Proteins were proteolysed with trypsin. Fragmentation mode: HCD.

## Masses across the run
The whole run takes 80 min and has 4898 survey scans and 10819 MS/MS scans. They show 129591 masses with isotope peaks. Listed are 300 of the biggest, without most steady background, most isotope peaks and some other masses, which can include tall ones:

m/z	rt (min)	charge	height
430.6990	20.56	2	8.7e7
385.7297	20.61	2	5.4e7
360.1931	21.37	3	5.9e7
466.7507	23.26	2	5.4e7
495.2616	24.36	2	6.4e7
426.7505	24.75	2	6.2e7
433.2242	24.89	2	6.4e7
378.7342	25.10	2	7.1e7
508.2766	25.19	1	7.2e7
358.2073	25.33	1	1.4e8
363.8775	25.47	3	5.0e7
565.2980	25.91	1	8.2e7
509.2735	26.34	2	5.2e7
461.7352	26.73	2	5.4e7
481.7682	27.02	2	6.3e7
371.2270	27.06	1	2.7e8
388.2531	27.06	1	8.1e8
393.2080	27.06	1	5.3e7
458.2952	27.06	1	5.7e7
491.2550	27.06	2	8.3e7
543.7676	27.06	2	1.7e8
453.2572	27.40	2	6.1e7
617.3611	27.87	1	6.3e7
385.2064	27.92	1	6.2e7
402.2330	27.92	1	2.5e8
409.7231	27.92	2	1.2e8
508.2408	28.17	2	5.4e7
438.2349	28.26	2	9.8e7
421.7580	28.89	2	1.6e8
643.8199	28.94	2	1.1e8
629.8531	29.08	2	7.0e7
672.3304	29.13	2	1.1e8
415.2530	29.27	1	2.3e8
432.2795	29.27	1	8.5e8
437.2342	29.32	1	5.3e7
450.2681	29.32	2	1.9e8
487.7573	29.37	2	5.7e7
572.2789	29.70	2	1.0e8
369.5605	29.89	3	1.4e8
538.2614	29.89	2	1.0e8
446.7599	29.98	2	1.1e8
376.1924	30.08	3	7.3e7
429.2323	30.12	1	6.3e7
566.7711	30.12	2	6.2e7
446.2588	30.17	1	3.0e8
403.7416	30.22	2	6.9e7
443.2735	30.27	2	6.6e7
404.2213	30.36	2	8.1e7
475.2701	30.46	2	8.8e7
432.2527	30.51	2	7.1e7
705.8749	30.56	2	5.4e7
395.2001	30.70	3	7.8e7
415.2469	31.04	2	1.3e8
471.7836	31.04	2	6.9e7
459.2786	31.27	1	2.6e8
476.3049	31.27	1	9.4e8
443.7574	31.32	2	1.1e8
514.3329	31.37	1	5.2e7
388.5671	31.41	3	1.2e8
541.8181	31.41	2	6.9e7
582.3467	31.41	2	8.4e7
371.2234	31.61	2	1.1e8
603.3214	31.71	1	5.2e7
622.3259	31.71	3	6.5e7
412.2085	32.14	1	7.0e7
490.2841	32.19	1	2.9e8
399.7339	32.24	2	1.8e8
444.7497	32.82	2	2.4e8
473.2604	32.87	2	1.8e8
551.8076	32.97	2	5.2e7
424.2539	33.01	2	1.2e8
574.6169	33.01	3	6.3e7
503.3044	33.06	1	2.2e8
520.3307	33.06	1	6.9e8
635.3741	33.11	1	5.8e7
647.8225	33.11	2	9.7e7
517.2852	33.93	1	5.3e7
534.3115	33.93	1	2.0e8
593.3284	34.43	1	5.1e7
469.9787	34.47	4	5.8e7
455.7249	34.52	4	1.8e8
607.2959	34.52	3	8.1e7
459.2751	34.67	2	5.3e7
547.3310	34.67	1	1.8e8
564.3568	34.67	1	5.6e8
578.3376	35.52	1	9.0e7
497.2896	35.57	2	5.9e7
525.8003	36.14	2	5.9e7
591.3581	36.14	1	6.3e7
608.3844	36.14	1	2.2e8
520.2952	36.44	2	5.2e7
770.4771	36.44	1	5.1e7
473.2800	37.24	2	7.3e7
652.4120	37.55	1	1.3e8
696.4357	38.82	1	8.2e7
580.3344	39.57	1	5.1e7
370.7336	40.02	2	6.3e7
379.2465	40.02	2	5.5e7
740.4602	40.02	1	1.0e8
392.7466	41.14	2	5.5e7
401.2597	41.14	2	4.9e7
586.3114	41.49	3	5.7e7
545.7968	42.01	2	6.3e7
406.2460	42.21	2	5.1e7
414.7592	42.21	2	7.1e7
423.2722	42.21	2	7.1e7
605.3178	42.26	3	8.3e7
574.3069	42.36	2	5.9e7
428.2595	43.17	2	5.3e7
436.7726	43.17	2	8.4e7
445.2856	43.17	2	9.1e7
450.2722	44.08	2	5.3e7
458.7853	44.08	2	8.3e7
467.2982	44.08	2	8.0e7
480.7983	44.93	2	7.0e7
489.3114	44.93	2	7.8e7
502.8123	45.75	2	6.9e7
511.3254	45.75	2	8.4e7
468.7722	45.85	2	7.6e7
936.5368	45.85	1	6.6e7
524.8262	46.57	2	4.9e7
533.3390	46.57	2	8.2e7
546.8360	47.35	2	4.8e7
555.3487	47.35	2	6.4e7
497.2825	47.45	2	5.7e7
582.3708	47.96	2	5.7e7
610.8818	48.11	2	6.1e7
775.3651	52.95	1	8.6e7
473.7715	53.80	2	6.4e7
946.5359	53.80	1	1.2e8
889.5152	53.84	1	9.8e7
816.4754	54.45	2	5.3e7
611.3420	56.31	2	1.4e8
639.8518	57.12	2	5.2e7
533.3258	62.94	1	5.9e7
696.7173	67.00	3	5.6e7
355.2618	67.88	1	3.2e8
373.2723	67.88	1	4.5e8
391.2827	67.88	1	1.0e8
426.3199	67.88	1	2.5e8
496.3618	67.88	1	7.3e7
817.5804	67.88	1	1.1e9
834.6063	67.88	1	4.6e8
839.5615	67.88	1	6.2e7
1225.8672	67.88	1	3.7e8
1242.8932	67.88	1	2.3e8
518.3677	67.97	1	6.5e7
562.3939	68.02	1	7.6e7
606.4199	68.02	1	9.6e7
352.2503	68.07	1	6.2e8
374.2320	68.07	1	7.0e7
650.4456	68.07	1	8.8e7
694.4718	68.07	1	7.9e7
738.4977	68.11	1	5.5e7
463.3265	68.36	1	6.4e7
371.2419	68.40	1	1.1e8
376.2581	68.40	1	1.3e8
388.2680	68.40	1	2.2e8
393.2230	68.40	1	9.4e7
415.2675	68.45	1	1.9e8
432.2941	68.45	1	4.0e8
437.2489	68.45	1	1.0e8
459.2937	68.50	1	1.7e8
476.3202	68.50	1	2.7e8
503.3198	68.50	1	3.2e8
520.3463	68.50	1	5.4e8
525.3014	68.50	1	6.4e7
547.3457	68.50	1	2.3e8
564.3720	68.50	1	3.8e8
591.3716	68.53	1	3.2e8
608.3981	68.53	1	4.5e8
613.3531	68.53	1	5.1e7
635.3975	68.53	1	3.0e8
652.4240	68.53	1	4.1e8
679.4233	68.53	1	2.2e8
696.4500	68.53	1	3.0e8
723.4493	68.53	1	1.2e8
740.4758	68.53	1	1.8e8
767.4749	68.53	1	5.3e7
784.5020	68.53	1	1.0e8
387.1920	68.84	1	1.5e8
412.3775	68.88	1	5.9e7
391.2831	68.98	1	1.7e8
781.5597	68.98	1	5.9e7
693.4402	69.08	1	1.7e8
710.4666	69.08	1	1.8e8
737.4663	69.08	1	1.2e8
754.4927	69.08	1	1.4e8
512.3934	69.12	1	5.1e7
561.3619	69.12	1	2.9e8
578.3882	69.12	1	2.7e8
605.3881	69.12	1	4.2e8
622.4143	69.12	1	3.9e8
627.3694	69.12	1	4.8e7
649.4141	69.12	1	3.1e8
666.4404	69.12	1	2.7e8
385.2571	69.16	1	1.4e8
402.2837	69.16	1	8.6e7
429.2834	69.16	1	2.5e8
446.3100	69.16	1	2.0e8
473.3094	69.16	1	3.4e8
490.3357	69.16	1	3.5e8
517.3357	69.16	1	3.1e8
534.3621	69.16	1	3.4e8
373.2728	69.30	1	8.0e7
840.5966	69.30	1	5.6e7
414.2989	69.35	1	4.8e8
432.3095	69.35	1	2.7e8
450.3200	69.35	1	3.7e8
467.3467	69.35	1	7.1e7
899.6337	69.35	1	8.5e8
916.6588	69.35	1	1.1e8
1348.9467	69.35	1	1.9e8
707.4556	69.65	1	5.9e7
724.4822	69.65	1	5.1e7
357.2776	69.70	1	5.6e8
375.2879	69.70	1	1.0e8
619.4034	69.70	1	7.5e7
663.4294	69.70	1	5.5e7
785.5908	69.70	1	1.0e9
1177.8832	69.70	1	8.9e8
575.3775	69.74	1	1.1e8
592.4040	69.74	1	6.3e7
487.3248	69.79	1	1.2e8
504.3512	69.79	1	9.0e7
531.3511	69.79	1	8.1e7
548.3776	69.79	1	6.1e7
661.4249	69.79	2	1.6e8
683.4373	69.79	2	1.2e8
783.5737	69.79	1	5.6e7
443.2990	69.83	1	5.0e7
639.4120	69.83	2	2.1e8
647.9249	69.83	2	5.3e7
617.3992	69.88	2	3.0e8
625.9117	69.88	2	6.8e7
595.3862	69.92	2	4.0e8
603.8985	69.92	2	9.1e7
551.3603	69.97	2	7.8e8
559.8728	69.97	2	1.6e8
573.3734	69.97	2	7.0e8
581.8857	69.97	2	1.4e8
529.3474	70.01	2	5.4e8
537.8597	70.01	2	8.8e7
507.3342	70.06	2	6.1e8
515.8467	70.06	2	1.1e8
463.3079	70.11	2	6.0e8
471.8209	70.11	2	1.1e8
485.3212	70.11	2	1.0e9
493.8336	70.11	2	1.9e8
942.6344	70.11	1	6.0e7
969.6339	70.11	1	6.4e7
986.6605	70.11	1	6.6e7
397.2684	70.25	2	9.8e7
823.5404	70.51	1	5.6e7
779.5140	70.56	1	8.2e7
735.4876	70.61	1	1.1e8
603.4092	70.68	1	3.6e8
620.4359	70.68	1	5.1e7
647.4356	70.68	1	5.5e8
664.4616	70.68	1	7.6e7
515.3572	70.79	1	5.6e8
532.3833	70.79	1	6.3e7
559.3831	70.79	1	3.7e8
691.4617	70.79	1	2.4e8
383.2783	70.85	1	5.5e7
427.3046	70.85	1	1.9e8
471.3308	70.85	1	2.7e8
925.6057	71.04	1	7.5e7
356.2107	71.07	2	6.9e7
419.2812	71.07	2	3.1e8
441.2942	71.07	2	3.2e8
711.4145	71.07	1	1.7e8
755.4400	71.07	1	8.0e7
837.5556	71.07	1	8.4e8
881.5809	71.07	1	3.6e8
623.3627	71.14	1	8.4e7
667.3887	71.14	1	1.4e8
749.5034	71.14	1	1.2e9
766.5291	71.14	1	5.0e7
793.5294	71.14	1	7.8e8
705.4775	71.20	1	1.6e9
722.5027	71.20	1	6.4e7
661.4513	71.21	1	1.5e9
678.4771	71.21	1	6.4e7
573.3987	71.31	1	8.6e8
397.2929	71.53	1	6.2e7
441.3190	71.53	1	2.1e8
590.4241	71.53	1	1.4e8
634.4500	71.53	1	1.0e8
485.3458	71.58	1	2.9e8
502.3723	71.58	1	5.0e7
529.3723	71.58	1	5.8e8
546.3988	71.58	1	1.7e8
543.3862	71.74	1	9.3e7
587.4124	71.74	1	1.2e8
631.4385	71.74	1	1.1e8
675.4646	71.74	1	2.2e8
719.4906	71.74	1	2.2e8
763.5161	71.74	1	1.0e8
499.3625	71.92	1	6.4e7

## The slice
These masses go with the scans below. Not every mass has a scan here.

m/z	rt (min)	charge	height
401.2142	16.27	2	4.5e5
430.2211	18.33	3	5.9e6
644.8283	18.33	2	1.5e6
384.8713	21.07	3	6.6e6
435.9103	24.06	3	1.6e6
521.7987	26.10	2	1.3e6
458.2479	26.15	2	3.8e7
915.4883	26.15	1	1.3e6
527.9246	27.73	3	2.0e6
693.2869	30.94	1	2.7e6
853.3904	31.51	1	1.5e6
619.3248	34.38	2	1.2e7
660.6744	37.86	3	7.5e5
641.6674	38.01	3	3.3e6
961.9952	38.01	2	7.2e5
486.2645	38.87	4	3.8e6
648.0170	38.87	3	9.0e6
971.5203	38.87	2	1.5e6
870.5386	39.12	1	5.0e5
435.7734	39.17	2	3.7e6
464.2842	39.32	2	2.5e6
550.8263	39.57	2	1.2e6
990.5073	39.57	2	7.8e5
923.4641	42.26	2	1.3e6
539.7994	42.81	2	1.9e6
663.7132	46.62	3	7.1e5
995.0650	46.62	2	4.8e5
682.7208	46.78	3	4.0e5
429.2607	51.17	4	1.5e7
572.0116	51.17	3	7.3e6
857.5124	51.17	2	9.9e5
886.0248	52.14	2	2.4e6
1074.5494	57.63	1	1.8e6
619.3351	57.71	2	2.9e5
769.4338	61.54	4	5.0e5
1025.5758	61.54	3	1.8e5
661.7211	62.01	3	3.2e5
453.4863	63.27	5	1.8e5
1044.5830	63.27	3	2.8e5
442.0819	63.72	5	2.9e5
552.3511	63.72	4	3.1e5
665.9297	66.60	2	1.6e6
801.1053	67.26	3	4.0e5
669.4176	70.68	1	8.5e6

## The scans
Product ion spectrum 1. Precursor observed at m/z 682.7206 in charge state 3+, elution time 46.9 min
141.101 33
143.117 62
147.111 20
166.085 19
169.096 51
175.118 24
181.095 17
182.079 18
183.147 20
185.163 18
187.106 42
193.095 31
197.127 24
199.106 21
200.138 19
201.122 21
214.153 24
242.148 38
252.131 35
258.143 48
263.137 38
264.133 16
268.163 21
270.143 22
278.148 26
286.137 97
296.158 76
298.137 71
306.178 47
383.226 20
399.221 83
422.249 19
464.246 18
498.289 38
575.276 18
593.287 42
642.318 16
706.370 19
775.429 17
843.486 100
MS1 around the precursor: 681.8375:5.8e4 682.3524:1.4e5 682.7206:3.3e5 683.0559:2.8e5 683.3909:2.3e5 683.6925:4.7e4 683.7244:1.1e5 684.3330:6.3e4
Ions assigned:
147.111: y(1) +K
843.486: y(8)
422.249: y(8)^2
286.137: b(2) +(cam)-VE
399.221: b(3) +L
498.289: b(4) +V
775.429: b(7)-18
258.143: a(2)
252.131: internal TPA-18
270.143: internal TPA
278.148: internal PPT-18
296.158: internal PPT
298.137: internal PAE
383.226: internal IPTA
464.246: internal PPTPA
593.287: internal PPTPAE
Best candidate: (cam)-VELVPPTPAEIPTAIQSVK
Assignment confidence: 0.40
Next best: -

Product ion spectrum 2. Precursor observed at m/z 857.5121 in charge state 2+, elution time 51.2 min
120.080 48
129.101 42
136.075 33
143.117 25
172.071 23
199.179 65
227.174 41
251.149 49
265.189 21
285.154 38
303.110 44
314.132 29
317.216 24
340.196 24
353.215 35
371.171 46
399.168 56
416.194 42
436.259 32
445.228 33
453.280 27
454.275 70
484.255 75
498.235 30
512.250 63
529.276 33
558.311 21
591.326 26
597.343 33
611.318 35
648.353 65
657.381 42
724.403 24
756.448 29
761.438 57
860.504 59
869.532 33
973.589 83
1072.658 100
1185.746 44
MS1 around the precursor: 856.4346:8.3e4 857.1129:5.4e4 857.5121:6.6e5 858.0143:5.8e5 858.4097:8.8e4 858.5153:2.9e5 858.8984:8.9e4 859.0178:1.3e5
Ions assigned:
317.216: y(3) +LGK
454.275: y(4) +H
591.326: y(5) +H
648.353: y(6) +G
761.438: y(7) +L
860.504: y(8) +V
973.589: y(9) +I
1072.658: y(10) +V
1185.746: y(11) +I
227.174: b(2) +LL
529.276: b(5) +GNM
129.101: y(1)-18
512.250: b(5)-17
724.403: b(7)-17
199.179: a(2)
172.071: internal GN
251.149: internal HL
285.154: internal LGN
303.110: internal GNM
416.194: internal LGNM
445.228: internal LGHH
Best candidate: LLGNMIVIVLGHHLGK
Assignment confidence: 0.99
Next best: -

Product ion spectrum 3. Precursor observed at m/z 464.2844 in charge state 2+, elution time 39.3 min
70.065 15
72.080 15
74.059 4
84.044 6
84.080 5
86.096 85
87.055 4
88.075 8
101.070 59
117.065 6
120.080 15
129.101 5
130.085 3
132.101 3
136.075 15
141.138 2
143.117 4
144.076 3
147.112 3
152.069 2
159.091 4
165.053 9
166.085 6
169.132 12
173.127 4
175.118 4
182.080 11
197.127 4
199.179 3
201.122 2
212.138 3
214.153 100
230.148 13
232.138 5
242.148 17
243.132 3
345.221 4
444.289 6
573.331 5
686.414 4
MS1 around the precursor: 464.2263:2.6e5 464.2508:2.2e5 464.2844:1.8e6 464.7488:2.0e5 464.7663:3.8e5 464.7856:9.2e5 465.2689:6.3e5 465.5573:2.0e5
Ions assigned:
175.118: y(1) +R
232.138: y(2) +G
345.221: y(3) +L
444.289: y(4) +V
573.331: y(5) +E
686.414: y(6) +L
242.148: b(2) +(cam)-AL
101.070: a(1)
214.153: a(2)
243.132: internal LE
72.080: imm V
84.044: imm E-18
86.096: imm L/I
Best candidate: (cam)-ALLEVLGR
Assignment confidence: 0.70
Next best: -

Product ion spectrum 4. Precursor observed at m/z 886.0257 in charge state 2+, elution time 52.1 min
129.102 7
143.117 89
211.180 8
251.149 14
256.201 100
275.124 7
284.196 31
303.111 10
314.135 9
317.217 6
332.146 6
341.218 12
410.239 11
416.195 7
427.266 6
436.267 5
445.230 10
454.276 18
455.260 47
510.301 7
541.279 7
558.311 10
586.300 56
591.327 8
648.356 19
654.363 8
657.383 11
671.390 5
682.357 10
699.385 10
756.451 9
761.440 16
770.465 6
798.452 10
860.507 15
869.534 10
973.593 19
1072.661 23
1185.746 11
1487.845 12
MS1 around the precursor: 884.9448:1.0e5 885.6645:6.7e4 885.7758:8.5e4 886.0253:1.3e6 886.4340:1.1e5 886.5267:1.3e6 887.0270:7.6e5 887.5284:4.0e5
Against scan 2, the neutral mass is about 57.03 Da heavier. Recurring here: scan 2's y(3), y(4), y(6), y(7), y(8), y(9), y(10) and y(11). Shifted by that mass: scan 2's b(2) to 284.196, b(5) to 586.300.
Ions assigned:
317.217: y(3) +LGK
454.276: y(4) +H
648.356: y(6) +GH
761.440: y(7) +L
860.507: y(8) +V
973.593: y(9) +I
1072.661: y(10) +V
1185.746: y(11) +I
1487.845: y(14) +GNM
284.196: b(2) +(cam)-LL
341.218: b(3) +G
455.260: b(4) +N
586.300: b(5) +M
699.385: b(6) +I
798.452: b(7) +V
129.102: y(1)-18
436.267: y(4)-18
682.357: b(6)-17
143.117: a(1)
256.201: a(2)
427.266: a(4)
671.390: a(6)
251.149: internal HL
275.124: internal HH
303.111: internal GNM
332.146: internal GHH
416.195: internal LGNM
445.230: internal LGHH
Best candidate: (cam)-LLGNMIVIVLGHHLGK
Assignment confidence: 0.75
Next best: -

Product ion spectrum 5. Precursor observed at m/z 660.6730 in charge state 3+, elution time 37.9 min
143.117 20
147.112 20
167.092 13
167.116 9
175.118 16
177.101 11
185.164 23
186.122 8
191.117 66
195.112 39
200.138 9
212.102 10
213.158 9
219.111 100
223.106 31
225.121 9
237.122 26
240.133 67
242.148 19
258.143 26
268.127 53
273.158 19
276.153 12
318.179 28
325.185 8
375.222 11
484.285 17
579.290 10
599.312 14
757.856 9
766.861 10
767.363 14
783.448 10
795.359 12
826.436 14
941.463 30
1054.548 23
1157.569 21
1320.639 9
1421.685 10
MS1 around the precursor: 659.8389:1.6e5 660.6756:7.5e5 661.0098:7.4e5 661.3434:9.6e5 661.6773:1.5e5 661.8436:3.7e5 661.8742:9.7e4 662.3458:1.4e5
Ions assigned:
147.112: y(1) +K
276.153: y(2) +E
375.222: y(3) +V
1157.569: y(10)
579.290: y(10)^2
1320.639: y(11) +Y
1421.685: y(12) +T
219.111: b(2) +FA
318.179: b(3) +V
258.143: y(2)-18
766.861: y(13)-17^2
191.117: a(2)
767.363: y(13)-17^2 13C
Best candidate: FAVLQTYGDTTH(cam)TLVEK
Assignment confidence: 0.60
Next best: FAVLQTYGD(cam)TTHTLVEK (confidence 0.05)

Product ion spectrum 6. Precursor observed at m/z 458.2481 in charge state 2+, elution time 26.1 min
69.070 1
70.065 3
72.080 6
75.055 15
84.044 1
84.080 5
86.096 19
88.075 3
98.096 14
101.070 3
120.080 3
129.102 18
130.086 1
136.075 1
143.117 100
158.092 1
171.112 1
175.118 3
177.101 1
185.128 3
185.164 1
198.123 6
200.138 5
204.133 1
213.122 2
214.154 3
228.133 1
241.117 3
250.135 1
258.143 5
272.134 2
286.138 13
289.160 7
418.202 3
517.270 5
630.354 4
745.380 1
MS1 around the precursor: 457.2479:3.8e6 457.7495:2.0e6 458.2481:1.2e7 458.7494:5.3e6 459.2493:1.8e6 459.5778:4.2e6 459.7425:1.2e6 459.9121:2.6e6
Ions assigned:
175.118: y(1) +R
289.160: y(2) +N
418.202: y(3) +E
517.270: y(4) +V
630.354: y(5) +I
745.380: y(6) +D
171.112: b(1) +(cam)-I
286.138: b(2) +D
158.092: y(1)-17
272.134: y(2)-17
250.135: y(4)-18^2
143.117: a(1)
258.143: a(2)
72.080: imm V
84.044: imm E-18
86.096: imm L/I
Best candidate: (cam)-IDIVENR
Assignment confidence: 0.90
Next best: -

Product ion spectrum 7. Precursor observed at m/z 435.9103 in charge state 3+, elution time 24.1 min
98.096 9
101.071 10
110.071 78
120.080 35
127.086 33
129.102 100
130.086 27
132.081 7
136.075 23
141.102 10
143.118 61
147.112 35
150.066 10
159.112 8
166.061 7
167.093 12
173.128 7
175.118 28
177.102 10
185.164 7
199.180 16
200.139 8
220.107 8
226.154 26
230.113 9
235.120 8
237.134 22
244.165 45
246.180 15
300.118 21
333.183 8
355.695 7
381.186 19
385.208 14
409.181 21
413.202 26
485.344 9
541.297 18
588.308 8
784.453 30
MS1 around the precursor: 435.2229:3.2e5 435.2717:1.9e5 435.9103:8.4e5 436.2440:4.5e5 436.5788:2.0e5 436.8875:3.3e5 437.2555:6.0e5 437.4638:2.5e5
Ions assigned:
147.112: y(1) +K
244.165: y(2) +P
485.344: y(4) +LK
784.453: y(7) +PSD
385.208: b(4)
129.102: y(1)-18
130.086: y(1)-17
226.154: y(2)-18
588.308: y(11)-17^2
143.118: a(2)
300.118: internal PSD
409.181: internal GDVH
413.202: internal PSDL
541.297: internal PSDLK
110.071: imm H
Best candidate: IGDVHPSDLKPK
Assignment confidence: 0.90
Next best: -

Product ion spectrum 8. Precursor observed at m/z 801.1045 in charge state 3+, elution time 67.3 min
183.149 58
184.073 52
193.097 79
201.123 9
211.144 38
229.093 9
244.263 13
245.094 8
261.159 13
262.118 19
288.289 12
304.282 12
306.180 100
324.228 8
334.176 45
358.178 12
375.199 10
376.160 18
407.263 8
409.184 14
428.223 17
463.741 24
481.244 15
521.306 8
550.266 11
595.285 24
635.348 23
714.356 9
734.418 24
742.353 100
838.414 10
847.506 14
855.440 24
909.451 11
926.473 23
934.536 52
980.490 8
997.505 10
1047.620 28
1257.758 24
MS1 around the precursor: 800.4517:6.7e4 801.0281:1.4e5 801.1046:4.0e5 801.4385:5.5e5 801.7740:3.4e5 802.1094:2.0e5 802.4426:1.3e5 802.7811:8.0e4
Ions assigned:
407.263: y(3) +FLK
521.306: y(4) +N
261.159: y(4)^2
635.348: y(5) +N
734.418: y(6) +V
847.506: y(7) +L
934.536: y(8) +S
1047.620: y(9) +I
1257.758: y(11) +PL
334.176: b(2) +(cam)-YL
481.244: b(3) +F
595.285: b(4) +N
742.353: b(5) +F
855.440: b(6) +I
926.473: b(7) +A
997.505: b(8) +A
838.414: b(6)-17
909.451: b(7)-17
980.490: b(8)-17
193.097: a(1)
306.180: a(2)
714.356: a(5)
183.149: internal PL-28
201.123: internal IS
211.144: internal PL
229.093: internal NN
245.094: internal M(ox)P
262.118: internal FN
324.228: internal PLI
358.178: internal M(ox)PL
375.199: internal LFN
376.160: internal NNF
409.184: internal FNF
Best candidate: (cam)-YLFNFIAAM(ox)PLISLVNNFLK
Assignment confidence: 0.70
Next best: -

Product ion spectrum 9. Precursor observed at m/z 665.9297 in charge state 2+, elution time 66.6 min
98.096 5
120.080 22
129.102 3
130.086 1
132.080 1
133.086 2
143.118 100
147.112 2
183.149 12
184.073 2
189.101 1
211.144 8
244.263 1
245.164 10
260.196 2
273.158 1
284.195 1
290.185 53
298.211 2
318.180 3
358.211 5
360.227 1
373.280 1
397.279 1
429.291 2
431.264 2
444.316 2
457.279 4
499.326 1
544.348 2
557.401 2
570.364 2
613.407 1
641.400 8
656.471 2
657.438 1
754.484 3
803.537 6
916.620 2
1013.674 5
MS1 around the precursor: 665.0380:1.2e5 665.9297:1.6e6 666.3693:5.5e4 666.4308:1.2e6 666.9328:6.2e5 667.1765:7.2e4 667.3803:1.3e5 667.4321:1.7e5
Ions assigned:
147.112: y(1) +K
260.196: y(2) +L
373.280: y(3) +L
444.316: y(4) +A
557.401: y(5) +L
656.471: y(6) +V
803.537: y(7) +F
916.620: y(8) +L
1013.674: y(9) +P
318.180: b(2) +(cam)-LF
129.102: y(1)-18
130.086: y(1)-17
143.118: a(1)
290.185: a(2)
183.149: internal PL-28
211.144: internal PL
284.195: internal VLA
298.211: internal LAL
358.211: internal FPL
360.227: internal LFV
397.279: internal VLAL
431.264: internal FVLA
457.279: internal PLFV
570.364: internal PLFVL
641.400: internal PLFVLA
120.080: imm F
Best candidate: (cam)-LFPLFVLALLK
Assignment confidence: 0.75
Next best: -

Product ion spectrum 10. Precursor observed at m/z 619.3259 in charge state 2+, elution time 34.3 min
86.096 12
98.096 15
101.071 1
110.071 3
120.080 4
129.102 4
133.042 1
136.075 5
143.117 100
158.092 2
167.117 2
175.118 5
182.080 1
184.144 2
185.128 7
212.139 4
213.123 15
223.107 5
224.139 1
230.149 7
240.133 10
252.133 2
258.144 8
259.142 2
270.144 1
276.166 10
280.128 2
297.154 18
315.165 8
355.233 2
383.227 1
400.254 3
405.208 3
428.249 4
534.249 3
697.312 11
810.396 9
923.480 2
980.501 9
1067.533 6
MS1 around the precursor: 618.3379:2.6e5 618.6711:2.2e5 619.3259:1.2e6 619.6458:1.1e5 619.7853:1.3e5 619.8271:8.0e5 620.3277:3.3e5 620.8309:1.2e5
Ions assigned:
175.118: y(1) +R
276.166: y(2) +T
405.208: y(3) +E
534.249: y(4) +E
697.312: y(5) +Y
810.396: y(6) +I
923.480: y(7) +L
980.501: y(8) +G
1067.533: y(9) +S
258.144: b(2) +(cam)-IS
315.165: b(3) +G
428.249: b(4) +L
158.092: y(1)-17
259.142: y(2)-17
240.133: b(2)-18
297.154: b(3)-18
143.117: a(1)
230.149: a(2)
400.254: a(4)
86.096: imm L/I
136.075: imm Y
Best candidate: (cam)-ISGLIYEETR
Assignment confidence: 0.85
Next best: -

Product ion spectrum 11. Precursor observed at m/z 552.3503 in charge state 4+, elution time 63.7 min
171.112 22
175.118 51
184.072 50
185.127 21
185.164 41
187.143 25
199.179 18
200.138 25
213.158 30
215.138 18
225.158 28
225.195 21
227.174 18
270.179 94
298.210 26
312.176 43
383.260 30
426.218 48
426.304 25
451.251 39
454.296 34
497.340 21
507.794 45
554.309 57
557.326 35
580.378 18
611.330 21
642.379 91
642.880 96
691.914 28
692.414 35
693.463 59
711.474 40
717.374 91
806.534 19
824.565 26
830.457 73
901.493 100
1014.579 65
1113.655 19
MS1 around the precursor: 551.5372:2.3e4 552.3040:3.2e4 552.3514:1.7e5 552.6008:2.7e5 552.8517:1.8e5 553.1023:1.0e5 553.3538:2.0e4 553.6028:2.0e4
Ions assigned:
175.118: y(1) +R
312.176: y(2) +H
426.218: y(3) +N
554.309: y(4) +K
717.374: y(5) +Y
830.457: y(6) +L
901.493: y(7) +A
451.251: y(7)^2
1014.579: y(8) +L
507.794: y(8)^2
1113.655: y(9) +V
557.326: y(9)^2
642.379: y(11)^2 +GL
691.914: y(12)^2 +V
200.138: b(2) +AK
426.304: b(4) +LL
497.340: b(5) +A
711.474: b(7) +LT
693.463: b(7)-18
171.112: internal GL
185.127: internal LA
185.164: internal LV-28
187.143: internal LT-28
199.179: internal LL-28
213.158: internal LV
215.138: internal LT
227.174: internal LL
270.179: internal LVG
298.210: internal LLA
383.260: internal LVGL
642.880: y(11)^2 13C
692.414: y(12)^2 13C
Best candidate: AKLLALTLVGLVLALYKNHR
Assignment confidence: 0.99
Next best: -

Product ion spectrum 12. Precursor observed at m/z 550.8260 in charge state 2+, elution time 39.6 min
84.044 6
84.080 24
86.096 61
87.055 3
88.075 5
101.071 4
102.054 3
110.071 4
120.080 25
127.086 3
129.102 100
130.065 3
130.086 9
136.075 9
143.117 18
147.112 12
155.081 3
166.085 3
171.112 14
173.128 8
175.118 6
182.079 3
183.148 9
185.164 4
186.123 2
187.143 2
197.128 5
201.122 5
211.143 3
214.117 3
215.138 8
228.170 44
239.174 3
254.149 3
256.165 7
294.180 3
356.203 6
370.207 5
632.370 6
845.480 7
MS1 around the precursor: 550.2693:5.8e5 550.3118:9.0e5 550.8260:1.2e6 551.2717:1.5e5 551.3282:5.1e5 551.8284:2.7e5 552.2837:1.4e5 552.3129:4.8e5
Ions assigned: no assignments
Best candidate: unassigned

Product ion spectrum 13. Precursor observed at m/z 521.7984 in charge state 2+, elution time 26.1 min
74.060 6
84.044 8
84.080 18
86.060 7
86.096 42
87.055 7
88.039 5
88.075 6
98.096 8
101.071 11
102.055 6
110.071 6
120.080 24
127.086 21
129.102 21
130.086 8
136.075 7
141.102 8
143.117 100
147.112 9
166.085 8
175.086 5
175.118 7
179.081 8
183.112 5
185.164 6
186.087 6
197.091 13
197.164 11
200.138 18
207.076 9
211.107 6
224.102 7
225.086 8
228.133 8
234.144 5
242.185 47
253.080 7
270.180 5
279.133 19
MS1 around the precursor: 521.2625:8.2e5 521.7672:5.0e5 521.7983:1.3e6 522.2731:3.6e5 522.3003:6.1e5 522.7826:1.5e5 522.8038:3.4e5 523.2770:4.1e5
Ions assigned: no assignments
Best candidate: none found

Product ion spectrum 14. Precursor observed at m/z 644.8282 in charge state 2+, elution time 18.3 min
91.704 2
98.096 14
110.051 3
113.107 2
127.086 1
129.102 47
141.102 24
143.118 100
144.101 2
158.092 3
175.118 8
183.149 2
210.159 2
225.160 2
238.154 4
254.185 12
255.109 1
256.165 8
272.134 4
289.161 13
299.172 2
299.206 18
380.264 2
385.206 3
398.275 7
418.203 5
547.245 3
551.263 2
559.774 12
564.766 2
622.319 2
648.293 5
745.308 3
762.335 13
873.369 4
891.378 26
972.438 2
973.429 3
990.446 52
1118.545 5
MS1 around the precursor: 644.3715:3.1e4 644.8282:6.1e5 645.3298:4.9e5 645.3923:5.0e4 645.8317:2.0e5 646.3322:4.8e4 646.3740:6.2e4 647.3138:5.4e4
Ions assigned:
175.118: y(1) +R
289.161: y(2) +N
418.203: y(3) +E
547.245: y(4) +E
648.293: y(5) +T
762.335: y(6) +N
891.378: y(7) +E
990.446: y(8) +V
1118.545: y(9) +K
559.774: y(9)^2
299.206: b(2) +(cam)-IK
398.275: b(3) +V
158.092: y(1)-17
272.134: y(2)-17
745.308: y(6)-17
873.369: y(7)-18
972.438: y(8)-18
551.263: y(9)-17^2
380.264: b(3)-18
143.118: a(1)
Best candidate: (cam)-IKVENTEENR
Assignment confidence: 0.85
Next best: -

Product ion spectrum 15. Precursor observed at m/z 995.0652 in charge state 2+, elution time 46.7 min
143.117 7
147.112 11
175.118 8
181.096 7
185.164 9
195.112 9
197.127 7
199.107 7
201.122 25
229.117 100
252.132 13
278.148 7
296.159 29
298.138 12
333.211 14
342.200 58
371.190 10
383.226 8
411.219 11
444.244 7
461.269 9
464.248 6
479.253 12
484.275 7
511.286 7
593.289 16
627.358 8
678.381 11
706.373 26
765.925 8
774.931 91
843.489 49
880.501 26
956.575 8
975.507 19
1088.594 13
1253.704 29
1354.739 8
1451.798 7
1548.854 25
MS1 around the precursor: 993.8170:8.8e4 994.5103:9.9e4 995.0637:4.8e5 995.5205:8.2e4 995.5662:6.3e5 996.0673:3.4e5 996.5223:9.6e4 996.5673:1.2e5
Ions assigned:
147.112: y(1) +K
333.211: y(3) +SV
461.269: y(4) +Q
843.489: y(8)
956.575: y(9) +I
1253.704: y(12) +PAE
627.358: y(12)^2
1354.739: y(13) +T
1451.798: y(14) +P
1548.854: y(15) +P
774.931: y(15)^2
229.117: b(2) +VE
342.200: b(3) +L
444.244: y(4)-17
765.925: y(15)-18^2
201.122: a(2)
181.096: internal PT-18
195.112: internal PP
197.127: internal VP
199.107: internal PT
278.148: internal PPT-18
296.159: internal PPT
298.138: internal PAE
383.226: internal IPTA
411.219: internal PAEI
464.248: internal PPTPA
511.286: internal PTAIQ
593.289: internal PPTPAE
Best candidate: VELVPPTPAEIPTAIQSVK
Assignment confidence: 0.99
Next best: -

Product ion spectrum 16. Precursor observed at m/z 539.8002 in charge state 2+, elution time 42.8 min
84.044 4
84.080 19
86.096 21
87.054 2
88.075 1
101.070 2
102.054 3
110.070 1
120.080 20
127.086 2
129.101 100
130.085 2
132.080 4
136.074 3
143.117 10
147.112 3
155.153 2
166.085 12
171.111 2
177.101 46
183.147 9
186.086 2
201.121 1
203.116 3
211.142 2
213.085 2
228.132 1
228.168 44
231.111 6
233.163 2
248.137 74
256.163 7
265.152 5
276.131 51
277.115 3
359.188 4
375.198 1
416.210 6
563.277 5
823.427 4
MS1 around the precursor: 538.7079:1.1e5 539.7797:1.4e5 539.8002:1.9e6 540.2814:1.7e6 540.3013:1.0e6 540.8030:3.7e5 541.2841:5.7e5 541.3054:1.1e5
Ions assigned:
147.112: y(1) +K
359.188: y(3) +PD
416.210: y(4) +G
563.277: y(5) +F
823.427: y(7) +FI
256.163: b(2) +(cam)-VV
130.085: y(1)-17
129.101: a(1)
228.168: a(2)
213.085: internal PD
84.080: imm K-17
86.096: imm L/I
120.080: imm F
Best candidate: (cam)-VVFIFGPDK
Assignment confidence: 0.75
Next best: -

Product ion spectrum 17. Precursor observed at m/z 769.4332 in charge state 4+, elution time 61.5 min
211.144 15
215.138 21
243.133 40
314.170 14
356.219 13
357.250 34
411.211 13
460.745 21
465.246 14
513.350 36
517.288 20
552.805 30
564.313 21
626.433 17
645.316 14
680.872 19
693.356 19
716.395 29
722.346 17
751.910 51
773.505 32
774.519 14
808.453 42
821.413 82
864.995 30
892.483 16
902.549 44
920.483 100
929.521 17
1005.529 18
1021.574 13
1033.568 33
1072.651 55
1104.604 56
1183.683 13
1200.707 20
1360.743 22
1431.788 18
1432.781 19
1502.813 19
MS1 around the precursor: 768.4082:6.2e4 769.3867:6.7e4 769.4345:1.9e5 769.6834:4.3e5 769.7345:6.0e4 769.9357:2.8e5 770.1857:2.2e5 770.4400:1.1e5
Ions assigned:
357.250: y(3) +PLK
513.350: y(4) +R
626.433: y(5) +L
773.505: y(6) +F
902.549: y(7) +E
1072.651: y(9) +GI
1200.707: y(10) +Q
1360.743: y(11) +C(cam)
680.872: y(11)^2
1431.788: y(12) +A
716.395: y(12)^2
1502.813: y(13) +A
751.910: y(13)^2
808.453: y(14)^2 +L
864.995: y(15)^2 +L
929.521: y(16)^2 +E
1021.574: y(18)^2 +AI
465.246: b(4)
564.313: b(5) +V
693.356: b(6) +E
821.413: b(7) +Q
411.211: b(7)^2
920.483: b(8) +V
460.745: b(8)^2
1033.568: b(9) +L
517.288: b(9)^2
1104.604: b(10) +A
552.805: b(10)^2
1183.683: y(10)-17
892.483: a(8)
211.144: internal PL
215.138: internal IE-28
243.133: internal IE
314.170: internal AIE
356.219: internal IEL
1432.781: y(12) 13C
Best candidate: VVEHVEQVLAIELLAAC(cam)QGIEFLRPLK
Assignment confidence: 0.99
Next best: -

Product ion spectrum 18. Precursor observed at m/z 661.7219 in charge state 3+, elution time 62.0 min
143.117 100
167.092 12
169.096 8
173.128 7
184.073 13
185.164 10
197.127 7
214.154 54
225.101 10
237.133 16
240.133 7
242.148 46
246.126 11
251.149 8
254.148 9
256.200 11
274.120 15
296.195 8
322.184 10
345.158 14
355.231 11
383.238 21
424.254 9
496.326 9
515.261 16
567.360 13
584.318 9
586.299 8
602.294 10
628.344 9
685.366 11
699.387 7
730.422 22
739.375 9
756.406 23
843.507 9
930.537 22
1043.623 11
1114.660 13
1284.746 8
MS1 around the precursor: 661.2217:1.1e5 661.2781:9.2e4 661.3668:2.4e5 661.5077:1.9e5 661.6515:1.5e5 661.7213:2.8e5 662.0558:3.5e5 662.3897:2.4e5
Ions assigned:
383.238: y(3) +HVK
496.326: y(4) +L
567.360: y(5) +A
730.422: y(6) +Y
843.507: y(7) +L
930.537: y(8) +S
1043.623: y(9) +L
1114.660: y(10) +A
1284.746: y(12) +GL
242.148: b(2) +(cam)-LA
355.231: b(3) +L
515.261: b(4) +C(cam)
628.344: b(5) +L
699.387: b(6) +A
756.406: b(7) +G
143.117: a(1)
214.154: a(2)
237.133: internal HV
246.126: internal LC(cam)-28
251.149: internal LH
274.120: internal LC(cam)
322.184: internal ALH
345.158: internal ALC(cam)
Best candidate: (cam)-LALC(cam)LAGLALSLYALHVK
Assignment confidence: 0.75
Next best: -

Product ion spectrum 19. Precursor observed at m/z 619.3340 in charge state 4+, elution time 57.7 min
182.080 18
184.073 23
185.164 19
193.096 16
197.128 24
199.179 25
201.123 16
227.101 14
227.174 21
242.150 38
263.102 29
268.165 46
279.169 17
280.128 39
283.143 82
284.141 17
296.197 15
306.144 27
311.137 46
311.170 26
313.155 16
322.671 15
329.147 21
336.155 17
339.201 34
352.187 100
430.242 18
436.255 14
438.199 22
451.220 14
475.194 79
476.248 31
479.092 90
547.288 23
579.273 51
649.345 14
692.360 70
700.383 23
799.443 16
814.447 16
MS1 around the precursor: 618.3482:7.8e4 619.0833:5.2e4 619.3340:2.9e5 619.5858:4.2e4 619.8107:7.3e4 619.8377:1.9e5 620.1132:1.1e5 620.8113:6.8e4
Ions assigned:
430.242: y(3) +PWK
700.383: y(6) +AQA
799.443: y(7) +V
280.128: b(5)^2
Best candidate: AEDRSIFSAVLDELKVAQAPWK isolated at M+1
Assignment confidence: 0.30
Next best: -

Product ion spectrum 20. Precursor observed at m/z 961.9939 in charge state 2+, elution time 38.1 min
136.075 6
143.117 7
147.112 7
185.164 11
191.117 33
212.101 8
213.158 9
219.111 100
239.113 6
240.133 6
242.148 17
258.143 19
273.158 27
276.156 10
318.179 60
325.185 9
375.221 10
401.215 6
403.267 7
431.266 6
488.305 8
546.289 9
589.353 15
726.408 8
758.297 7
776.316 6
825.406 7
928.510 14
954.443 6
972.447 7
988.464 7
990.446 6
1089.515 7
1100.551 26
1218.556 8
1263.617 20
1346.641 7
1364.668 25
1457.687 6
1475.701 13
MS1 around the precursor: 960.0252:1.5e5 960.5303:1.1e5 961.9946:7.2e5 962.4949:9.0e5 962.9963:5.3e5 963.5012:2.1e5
Ions assigned:
147.112: y(1) +K
276.156: y(2) +E
375.221: y(3) +V
488.305: y(4) +L
589.353: y(5) +T
726.408: y(6) +H
928.510: y(8) +TT
1100.551: y(10) +GD
1263.617: y(11) +Y
1364.668: y(12) +T
219.111: b(2) +FA
318.179: b(3) +V
431.266: b(4) +L
258.143: y(2)-18
1346.641: y(12)-18
1475.701: y(13)-17
191.117: a(2)
403.267: a(4)
185.164: internal VL-28
213.158: internal VL
239.113: internal TH
242.148: internal LQ
136.075: imm Y
Best candidate: FAVLQTYGDTTHTLVEK
Assignment confidence: 0.99
Next best: -

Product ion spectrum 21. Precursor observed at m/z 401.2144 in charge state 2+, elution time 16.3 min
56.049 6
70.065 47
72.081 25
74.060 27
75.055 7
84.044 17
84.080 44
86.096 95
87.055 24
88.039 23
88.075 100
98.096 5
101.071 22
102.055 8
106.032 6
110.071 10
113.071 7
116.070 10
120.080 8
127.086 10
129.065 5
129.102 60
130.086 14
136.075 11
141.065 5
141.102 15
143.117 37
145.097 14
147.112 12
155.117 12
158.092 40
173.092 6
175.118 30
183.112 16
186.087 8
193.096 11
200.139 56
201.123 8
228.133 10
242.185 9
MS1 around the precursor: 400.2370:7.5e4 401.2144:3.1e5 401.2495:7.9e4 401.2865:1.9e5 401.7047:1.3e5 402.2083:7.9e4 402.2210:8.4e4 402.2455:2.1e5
Ions assigned: no assignments
Best candidate: not identified

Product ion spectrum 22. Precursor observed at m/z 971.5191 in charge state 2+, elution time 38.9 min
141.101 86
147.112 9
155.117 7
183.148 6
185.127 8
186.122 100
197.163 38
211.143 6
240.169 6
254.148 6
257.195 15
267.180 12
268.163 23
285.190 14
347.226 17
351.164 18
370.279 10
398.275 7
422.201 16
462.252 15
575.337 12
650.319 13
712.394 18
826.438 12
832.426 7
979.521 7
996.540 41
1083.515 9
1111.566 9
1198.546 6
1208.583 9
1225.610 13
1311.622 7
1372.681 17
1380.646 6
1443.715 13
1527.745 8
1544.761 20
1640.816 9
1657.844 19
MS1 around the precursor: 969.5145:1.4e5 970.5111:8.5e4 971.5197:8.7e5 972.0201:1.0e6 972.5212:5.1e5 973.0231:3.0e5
Ions assigned:
147.112: y(1) +K
347.226: y(3) +SL
462.252: y(4) +D
575.337: y(5) +L
712.394: y(6) +H
826.438: y(7) +N
996.540: y(9) +GL
1111.566: y(10) +D
1225.610: y(11) +N
1372.681: y(12) +F
1443.715: y(13) +A
1544.761: y(14) +T
1657.844: y(15) +I
186.122: b(1) +(cam)-K
285.190: b(2) +V
398.275: b(3) +I
979.521: y(9)-17
1208.583: y(11)-17
1527.745: y(14)-17
1640.816: y(15)-17
267.180: b(2)-18
268.163: b(2)-17
257.195: a(2)
370.279: a(3)
Best candidate: (cam)-KVITAFNDGLNHLDSLK
Assignment confidence: 0.90
Next best: -

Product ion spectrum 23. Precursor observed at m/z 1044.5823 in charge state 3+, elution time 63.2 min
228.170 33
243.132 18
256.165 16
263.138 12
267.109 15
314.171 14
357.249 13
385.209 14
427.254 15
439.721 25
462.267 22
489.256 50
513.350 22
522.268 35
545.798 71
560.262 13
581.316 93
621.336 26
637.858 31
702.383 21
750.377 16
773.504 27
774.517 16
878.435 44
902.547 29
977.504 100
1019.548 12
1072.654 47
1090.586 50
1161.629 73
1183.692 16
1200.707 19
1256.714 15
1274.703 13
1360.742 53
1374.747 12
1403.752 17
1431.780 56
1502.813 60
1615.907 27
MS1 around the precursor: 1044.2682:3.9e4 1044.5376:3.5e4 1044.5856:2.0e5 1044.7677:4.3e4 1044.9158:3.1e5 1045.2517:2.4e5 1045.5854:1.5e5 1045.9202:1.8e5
Relative to scan 17, the neutral mass is about 57.02 Da heavier. The peaks in common include that scan's y(4), y(6), y(7), y(9), y(10), y(11), y(12) and y(13). Moved by the same mass, divided by the ion's charge: scan 17's b(4) to 522.268, b(5) to 621.336, b(6) to 750.377, b(7) to 878.435, b(7)^2 to 439.721.
Ions assigned:
357.249: y(3) +PLK
513.350: y(4) +R
773.504: y(6) +FL
902.547: y(7) +E
1072.654: y(9) +GI
1200.707: y(10) +Q
1360.742: y(11) +C(cam)
1431.780: y(12) +A
1502.813: y(13) +A
1615.907: y(14) +L
256.165: b(2) +(cam)-VV
385.209: b(3) +E
522.268: b(4) +H
621.336: b(5) +V
750.377: b(6) +E
878.435: b(7) +Q
439.721: b(7)^2
977.504: b(8) +V
489.256: b(8)^2
1090.586: b(9) +L
545.798: b(9)^2
1161.629: b(10) +A
581.316: b(10)^2
1274.703: b(11) +I
637.858: b(11)^2
1403.752: b(12) +E
702.383: b(12)^2
1183.692: y(10)-17
228.170: a(2)
243.132: internal IE
267.109: internal EH
314.171: internal AIE
427.254: internal LAIE
Best candidate: (cam)-VVEHVEQVLAIELLAAC(cam)QGIEFLRPLK
Assignment confidence: 0.70
Next best: -

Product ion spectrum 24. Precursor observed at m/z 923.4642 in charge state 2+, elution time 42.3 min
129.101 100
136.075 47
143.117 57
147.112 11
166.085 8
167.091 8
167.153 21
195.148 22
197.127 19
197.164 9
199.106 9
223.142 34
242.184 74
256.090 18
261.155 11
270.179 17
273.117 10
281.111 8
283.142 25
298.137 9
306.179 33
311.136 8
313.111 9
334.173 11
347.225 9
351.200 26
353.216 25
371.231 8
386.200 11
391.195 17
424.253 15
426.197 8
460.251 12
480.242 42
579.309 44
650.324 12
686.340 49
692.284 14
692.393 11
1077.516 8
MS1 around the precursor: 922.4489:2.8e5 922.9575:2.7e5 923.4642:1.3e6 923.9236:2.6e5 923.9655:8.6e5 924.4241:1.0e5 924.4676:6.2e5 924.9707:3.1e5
Ions assigned:
147.112: y(1) +K
261.155: y(2) +N
460.251: y(4) +AQ
686.340: y(6) +PE
334.173: b(2) +(cam)-IY
391.195: b(3) +G
692.284: b(6) +ADD
129.101: y(1)-18
143.117: a(1)
306.179: a(2)
298.137: internal PEA
426.197: internal PEAQ
136.075: imm Y
Best candidate: (cam)-IYGADDIELLPEAQNK
Assignment confidence: 0.40
Next best: -

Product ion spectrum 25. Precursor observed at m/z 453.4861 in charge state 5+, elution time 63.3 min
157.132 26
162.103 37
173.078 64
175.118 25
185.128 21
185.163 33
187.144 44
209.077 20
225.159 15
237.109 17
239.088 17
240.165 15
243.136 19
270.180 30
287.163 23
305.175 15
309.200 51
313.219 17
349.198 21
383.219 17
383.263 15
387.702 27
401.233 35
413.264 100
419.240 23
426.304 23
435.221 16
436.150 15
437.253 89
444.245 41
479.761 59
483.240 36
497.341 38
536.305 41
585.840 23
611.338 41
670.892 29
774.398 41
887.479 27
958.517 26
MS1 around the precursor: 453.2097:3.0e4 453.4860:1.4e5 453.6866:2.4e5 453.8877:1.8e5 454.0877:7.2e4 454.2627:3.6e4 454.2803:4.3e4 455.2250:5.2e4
Compared with scan 11, this peptide measures about 57.02 Da heavier. Recurring here: scan 11's b(4), b(5) and y(1). Shifted by that mass: that scan's y(3) to 483.240, y(4) to 611.338, y(5) to 774.398, y(6) to 887.479, y(7) to 958.517.
Ions assigned:
175.118: y(1) +R
483.240: y(3) +NH(cam)
611.338: y(4) +K
774.398: y(5) +Y
387.702: y(5)^2
887.479: y(6) +L
444.245: y(6)^2
958.517: y(7) +A
479.761: y(7)^2
536.305: y(8)^2 +L
585.840: y(9)^2 +V
670.892: y(11)^2 +GL
313.219: b(3) +AKL
426.304: b(4) +L
497.341: b(5) +A
270.180: internal LVG
383.263: internal LVGL
Best candidate: AKLLALTLVGLVLALYKNH(cam)R
Assignment confidence: 0.70
Next best: -

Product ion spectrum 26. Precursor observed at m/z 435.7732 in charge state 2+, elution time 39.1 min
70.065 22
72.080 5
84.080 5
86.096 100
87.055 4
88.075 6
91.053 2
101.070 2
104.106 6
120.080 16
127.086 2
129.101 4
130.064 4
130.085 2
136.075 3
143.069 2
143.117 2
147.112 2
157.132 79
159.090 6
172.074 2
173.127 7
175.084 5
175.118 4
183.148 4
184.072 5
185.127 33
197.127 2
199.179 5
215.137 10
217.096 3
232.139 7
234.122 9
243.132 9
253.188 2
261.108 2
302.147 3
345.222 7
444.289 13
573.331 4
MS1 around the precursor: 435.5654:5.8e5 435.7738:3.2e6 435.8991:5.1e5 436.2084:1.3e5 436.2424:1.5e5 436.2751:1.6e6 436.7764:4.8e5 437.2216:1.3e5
Ions assigned:
175.118: y(1) +R
232.139: y(2) +G
345.222: y(3) +L
444.289: y(4) +V
573.331: y(5) +E
185.127: b(2) +AL
157.132: a(2)
215.137: internal LE-28
243.132: internal LE
72.080: imm V
86.096: imm L/I
Best candidate: ALLEVLGR
Assignment confidence: 0.99
Next best: -

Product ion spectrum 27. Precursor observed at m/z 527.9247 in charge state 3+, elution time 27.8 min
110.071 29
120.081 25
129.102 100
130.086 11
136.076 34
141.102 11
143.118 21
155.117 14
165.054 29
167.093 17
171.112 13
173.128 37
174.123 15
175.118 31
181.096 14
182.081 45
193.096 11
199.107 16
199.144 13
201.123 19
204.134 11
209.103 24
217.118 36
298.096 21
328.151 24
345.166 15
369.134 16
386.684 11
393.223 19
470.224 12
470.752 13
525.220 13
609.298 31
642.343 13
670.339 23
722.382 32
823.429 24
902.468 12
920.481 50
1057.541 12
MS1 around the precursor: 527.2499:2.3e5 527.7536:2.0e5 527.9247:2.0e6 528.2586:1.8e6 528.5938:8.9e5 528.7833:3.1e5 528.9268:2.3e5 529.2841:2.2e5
Ions assigned:
175.118: y(1) +R
393.223: y(3) +AF
609.298: y(5) +SE
722.382: y(6) +L
823.429: y(7) +T
920.481: y(8) +P
1057.541: y(9) +H
525.220: b(4)
902.468: y(8)-18
129.102: a(1)
171.112: internal PT-28
173.128: internal LS-28
181.096: internal PT-18
199.107: internal PT
201.123: internal LS
209.103: internal HA
298.096: internal C(cam)H
369.134: internal C(cam)HA
110.071: imm H
120.081: imm F
Best candidate: (cam)-VC(cam)HAHPTLSEAFR
Assignment confidence: 0.55
Next best: VC(cam)H(cam)AHPTLSEAFR (confidence 0.15)

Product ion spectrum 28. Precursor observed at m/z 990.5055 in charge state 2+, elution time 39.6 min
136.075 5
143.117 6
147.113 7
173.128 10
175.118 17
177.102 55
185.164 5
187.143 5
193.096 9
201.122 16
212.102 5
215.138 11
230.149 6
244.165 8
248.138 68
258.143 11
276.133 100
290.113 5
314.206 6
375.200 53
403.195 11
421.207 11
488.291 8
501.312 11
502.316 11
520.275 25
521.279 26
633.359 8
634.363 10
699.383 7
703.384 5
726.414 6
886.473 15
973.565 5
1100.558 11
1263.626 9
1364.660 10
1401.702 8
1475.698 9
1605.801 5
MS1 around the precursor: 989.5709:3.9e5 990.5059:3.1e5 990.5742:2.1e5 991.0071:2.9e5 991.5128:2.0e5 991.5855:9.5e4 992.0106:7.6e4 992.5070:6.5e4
Against scan 20, this peptide measures about 57.02 Da heavier. The peaks in common include that scan's y(1), y(6), y(10), y(11) and y(12). Moved by the same mass: scan 20's b(2) to 276.133, b(3) to 375.200, b(4) to 488.291.
Ions assigned:
147.113: y(1) +K
726.414: y(6)
1100.558: y(10)
1263.626: y(11) +Y
1364.660: y(12) +T
276.133: b(2) +(cam)-FA
375.200: b(3) +V
488.291: b(4) +L
1605.801: b(14)
258.143: y(2)-18
699.383: b(6)-18
1475.698: b(13)-17
177.102: a(1)
248.138: a(2)
187.143: internal TL-28
215.138: internal TL
314.206: internal TLV
136.075: imm Y
Best candidate: (cam)-FAVLQTYGDTTHTLVEK
Assignment confidence: 0.70
Next best: -

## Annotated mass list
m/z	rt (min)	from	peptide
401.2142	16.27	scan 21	unassigned
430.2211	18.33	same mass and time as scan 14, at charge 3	(cam)-IKVENTEENR
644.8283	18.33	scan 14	(cam)-IKVENTEENR
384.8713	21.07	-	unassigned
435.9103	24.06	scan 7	IGDVHPSDLKPK
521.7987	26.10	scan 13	unassigned
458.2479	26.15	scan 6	(cam)-IDIVENR
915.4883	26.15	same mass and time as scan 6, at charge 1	(cam)-IDIVENR
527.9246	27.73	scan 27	(cam)-VC(cam)HAHPTLSEAFR (uncertain)
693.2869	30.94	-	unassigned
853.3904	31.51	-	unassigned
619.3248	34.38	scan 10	(cam)-ISGLIYEETR
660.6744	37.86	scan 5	FAVLQTYGDTTH(cam)TLVEK (uncertain)
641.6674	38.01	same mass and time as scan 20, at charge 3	FAVLQTYGDTTHTLVEK
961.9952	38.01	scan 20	FAVLQTYGDTTHTLVEK
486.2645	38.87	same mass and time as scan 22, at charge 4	(cam)-KVITAFNDGLNHLDSLK
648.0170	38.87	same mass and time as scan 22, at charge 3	(cam)-KVITAFNDGLNHLDSLK
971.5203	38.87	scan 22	(cam)-KVITAFNDGLNHLDSLK
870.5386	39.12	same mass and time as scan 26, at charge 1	ALLEVLGR
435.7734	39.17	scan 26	ALLEVLGR
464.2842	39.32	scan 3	(cam)-ALLEVLGR (uncertain)
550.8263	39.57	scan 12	unassigned
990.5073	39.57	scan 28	(cam)-FAVLQTYGDTTHTLVEK (uncertain)
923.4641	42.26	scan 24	(cam)-IYGADDIELLPEAQNK (only a guess)
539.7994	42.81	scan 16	(cam)-VVFIFGPDK (uncertain)
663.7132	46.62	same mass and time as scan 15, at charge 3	VELVPPTPAEIPTAIQSVK
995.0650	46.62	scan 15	VELVPPTPAEIPTAIQSVK
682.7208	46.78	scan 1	(cam)-VELVPPTPAEIPTAIQSVK (only a guess)
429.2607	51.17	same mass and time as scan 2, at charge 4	LLGNMIVIVLGHHLGK
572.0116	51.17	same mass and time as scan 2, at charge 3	LLGNMIVIVLGHHLGK
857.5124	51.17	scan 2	LLGNMIVIVLGHHLGK
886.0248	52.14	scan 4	(cam)-LLGNMIVIVLGHHLGK (uncertain)
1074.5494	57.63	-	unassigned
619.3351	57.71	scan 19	AEDRSIFSAVLDELKVAQAPWK isolated at M+1 (only a guess)
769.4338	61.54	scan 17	VVEHVEQVLAIELLAAC(cam)QGIEFLRPLK
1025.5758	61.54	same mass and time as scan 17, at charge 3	VVEHVEQVLAIELLAAC(cam)QGIEFLRPLK
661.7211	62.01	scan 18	(cam)-LALC(cam)LAGLALSLYALHVK (uncertain)
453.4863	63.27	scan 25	AKLLALTLVGLVLALYKNH(cam)R (uncertain)
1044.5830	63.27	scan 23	(cam)-VVEHVEQVLAIELLAAC(cam)QGIEFLRPLK (uncertain)
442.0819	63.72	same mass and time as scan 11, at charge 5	AKLLALTLVGLVLALYKNHR
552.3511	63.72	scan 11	AKLLALTLVGLVLALYKNHR
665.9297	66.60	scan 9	(cam)-LFPLFVLALLK (uncertain)
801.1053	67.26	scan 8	(cam)-YLFNFIAAM(ox)PLISLVNNFLK (uncertain)
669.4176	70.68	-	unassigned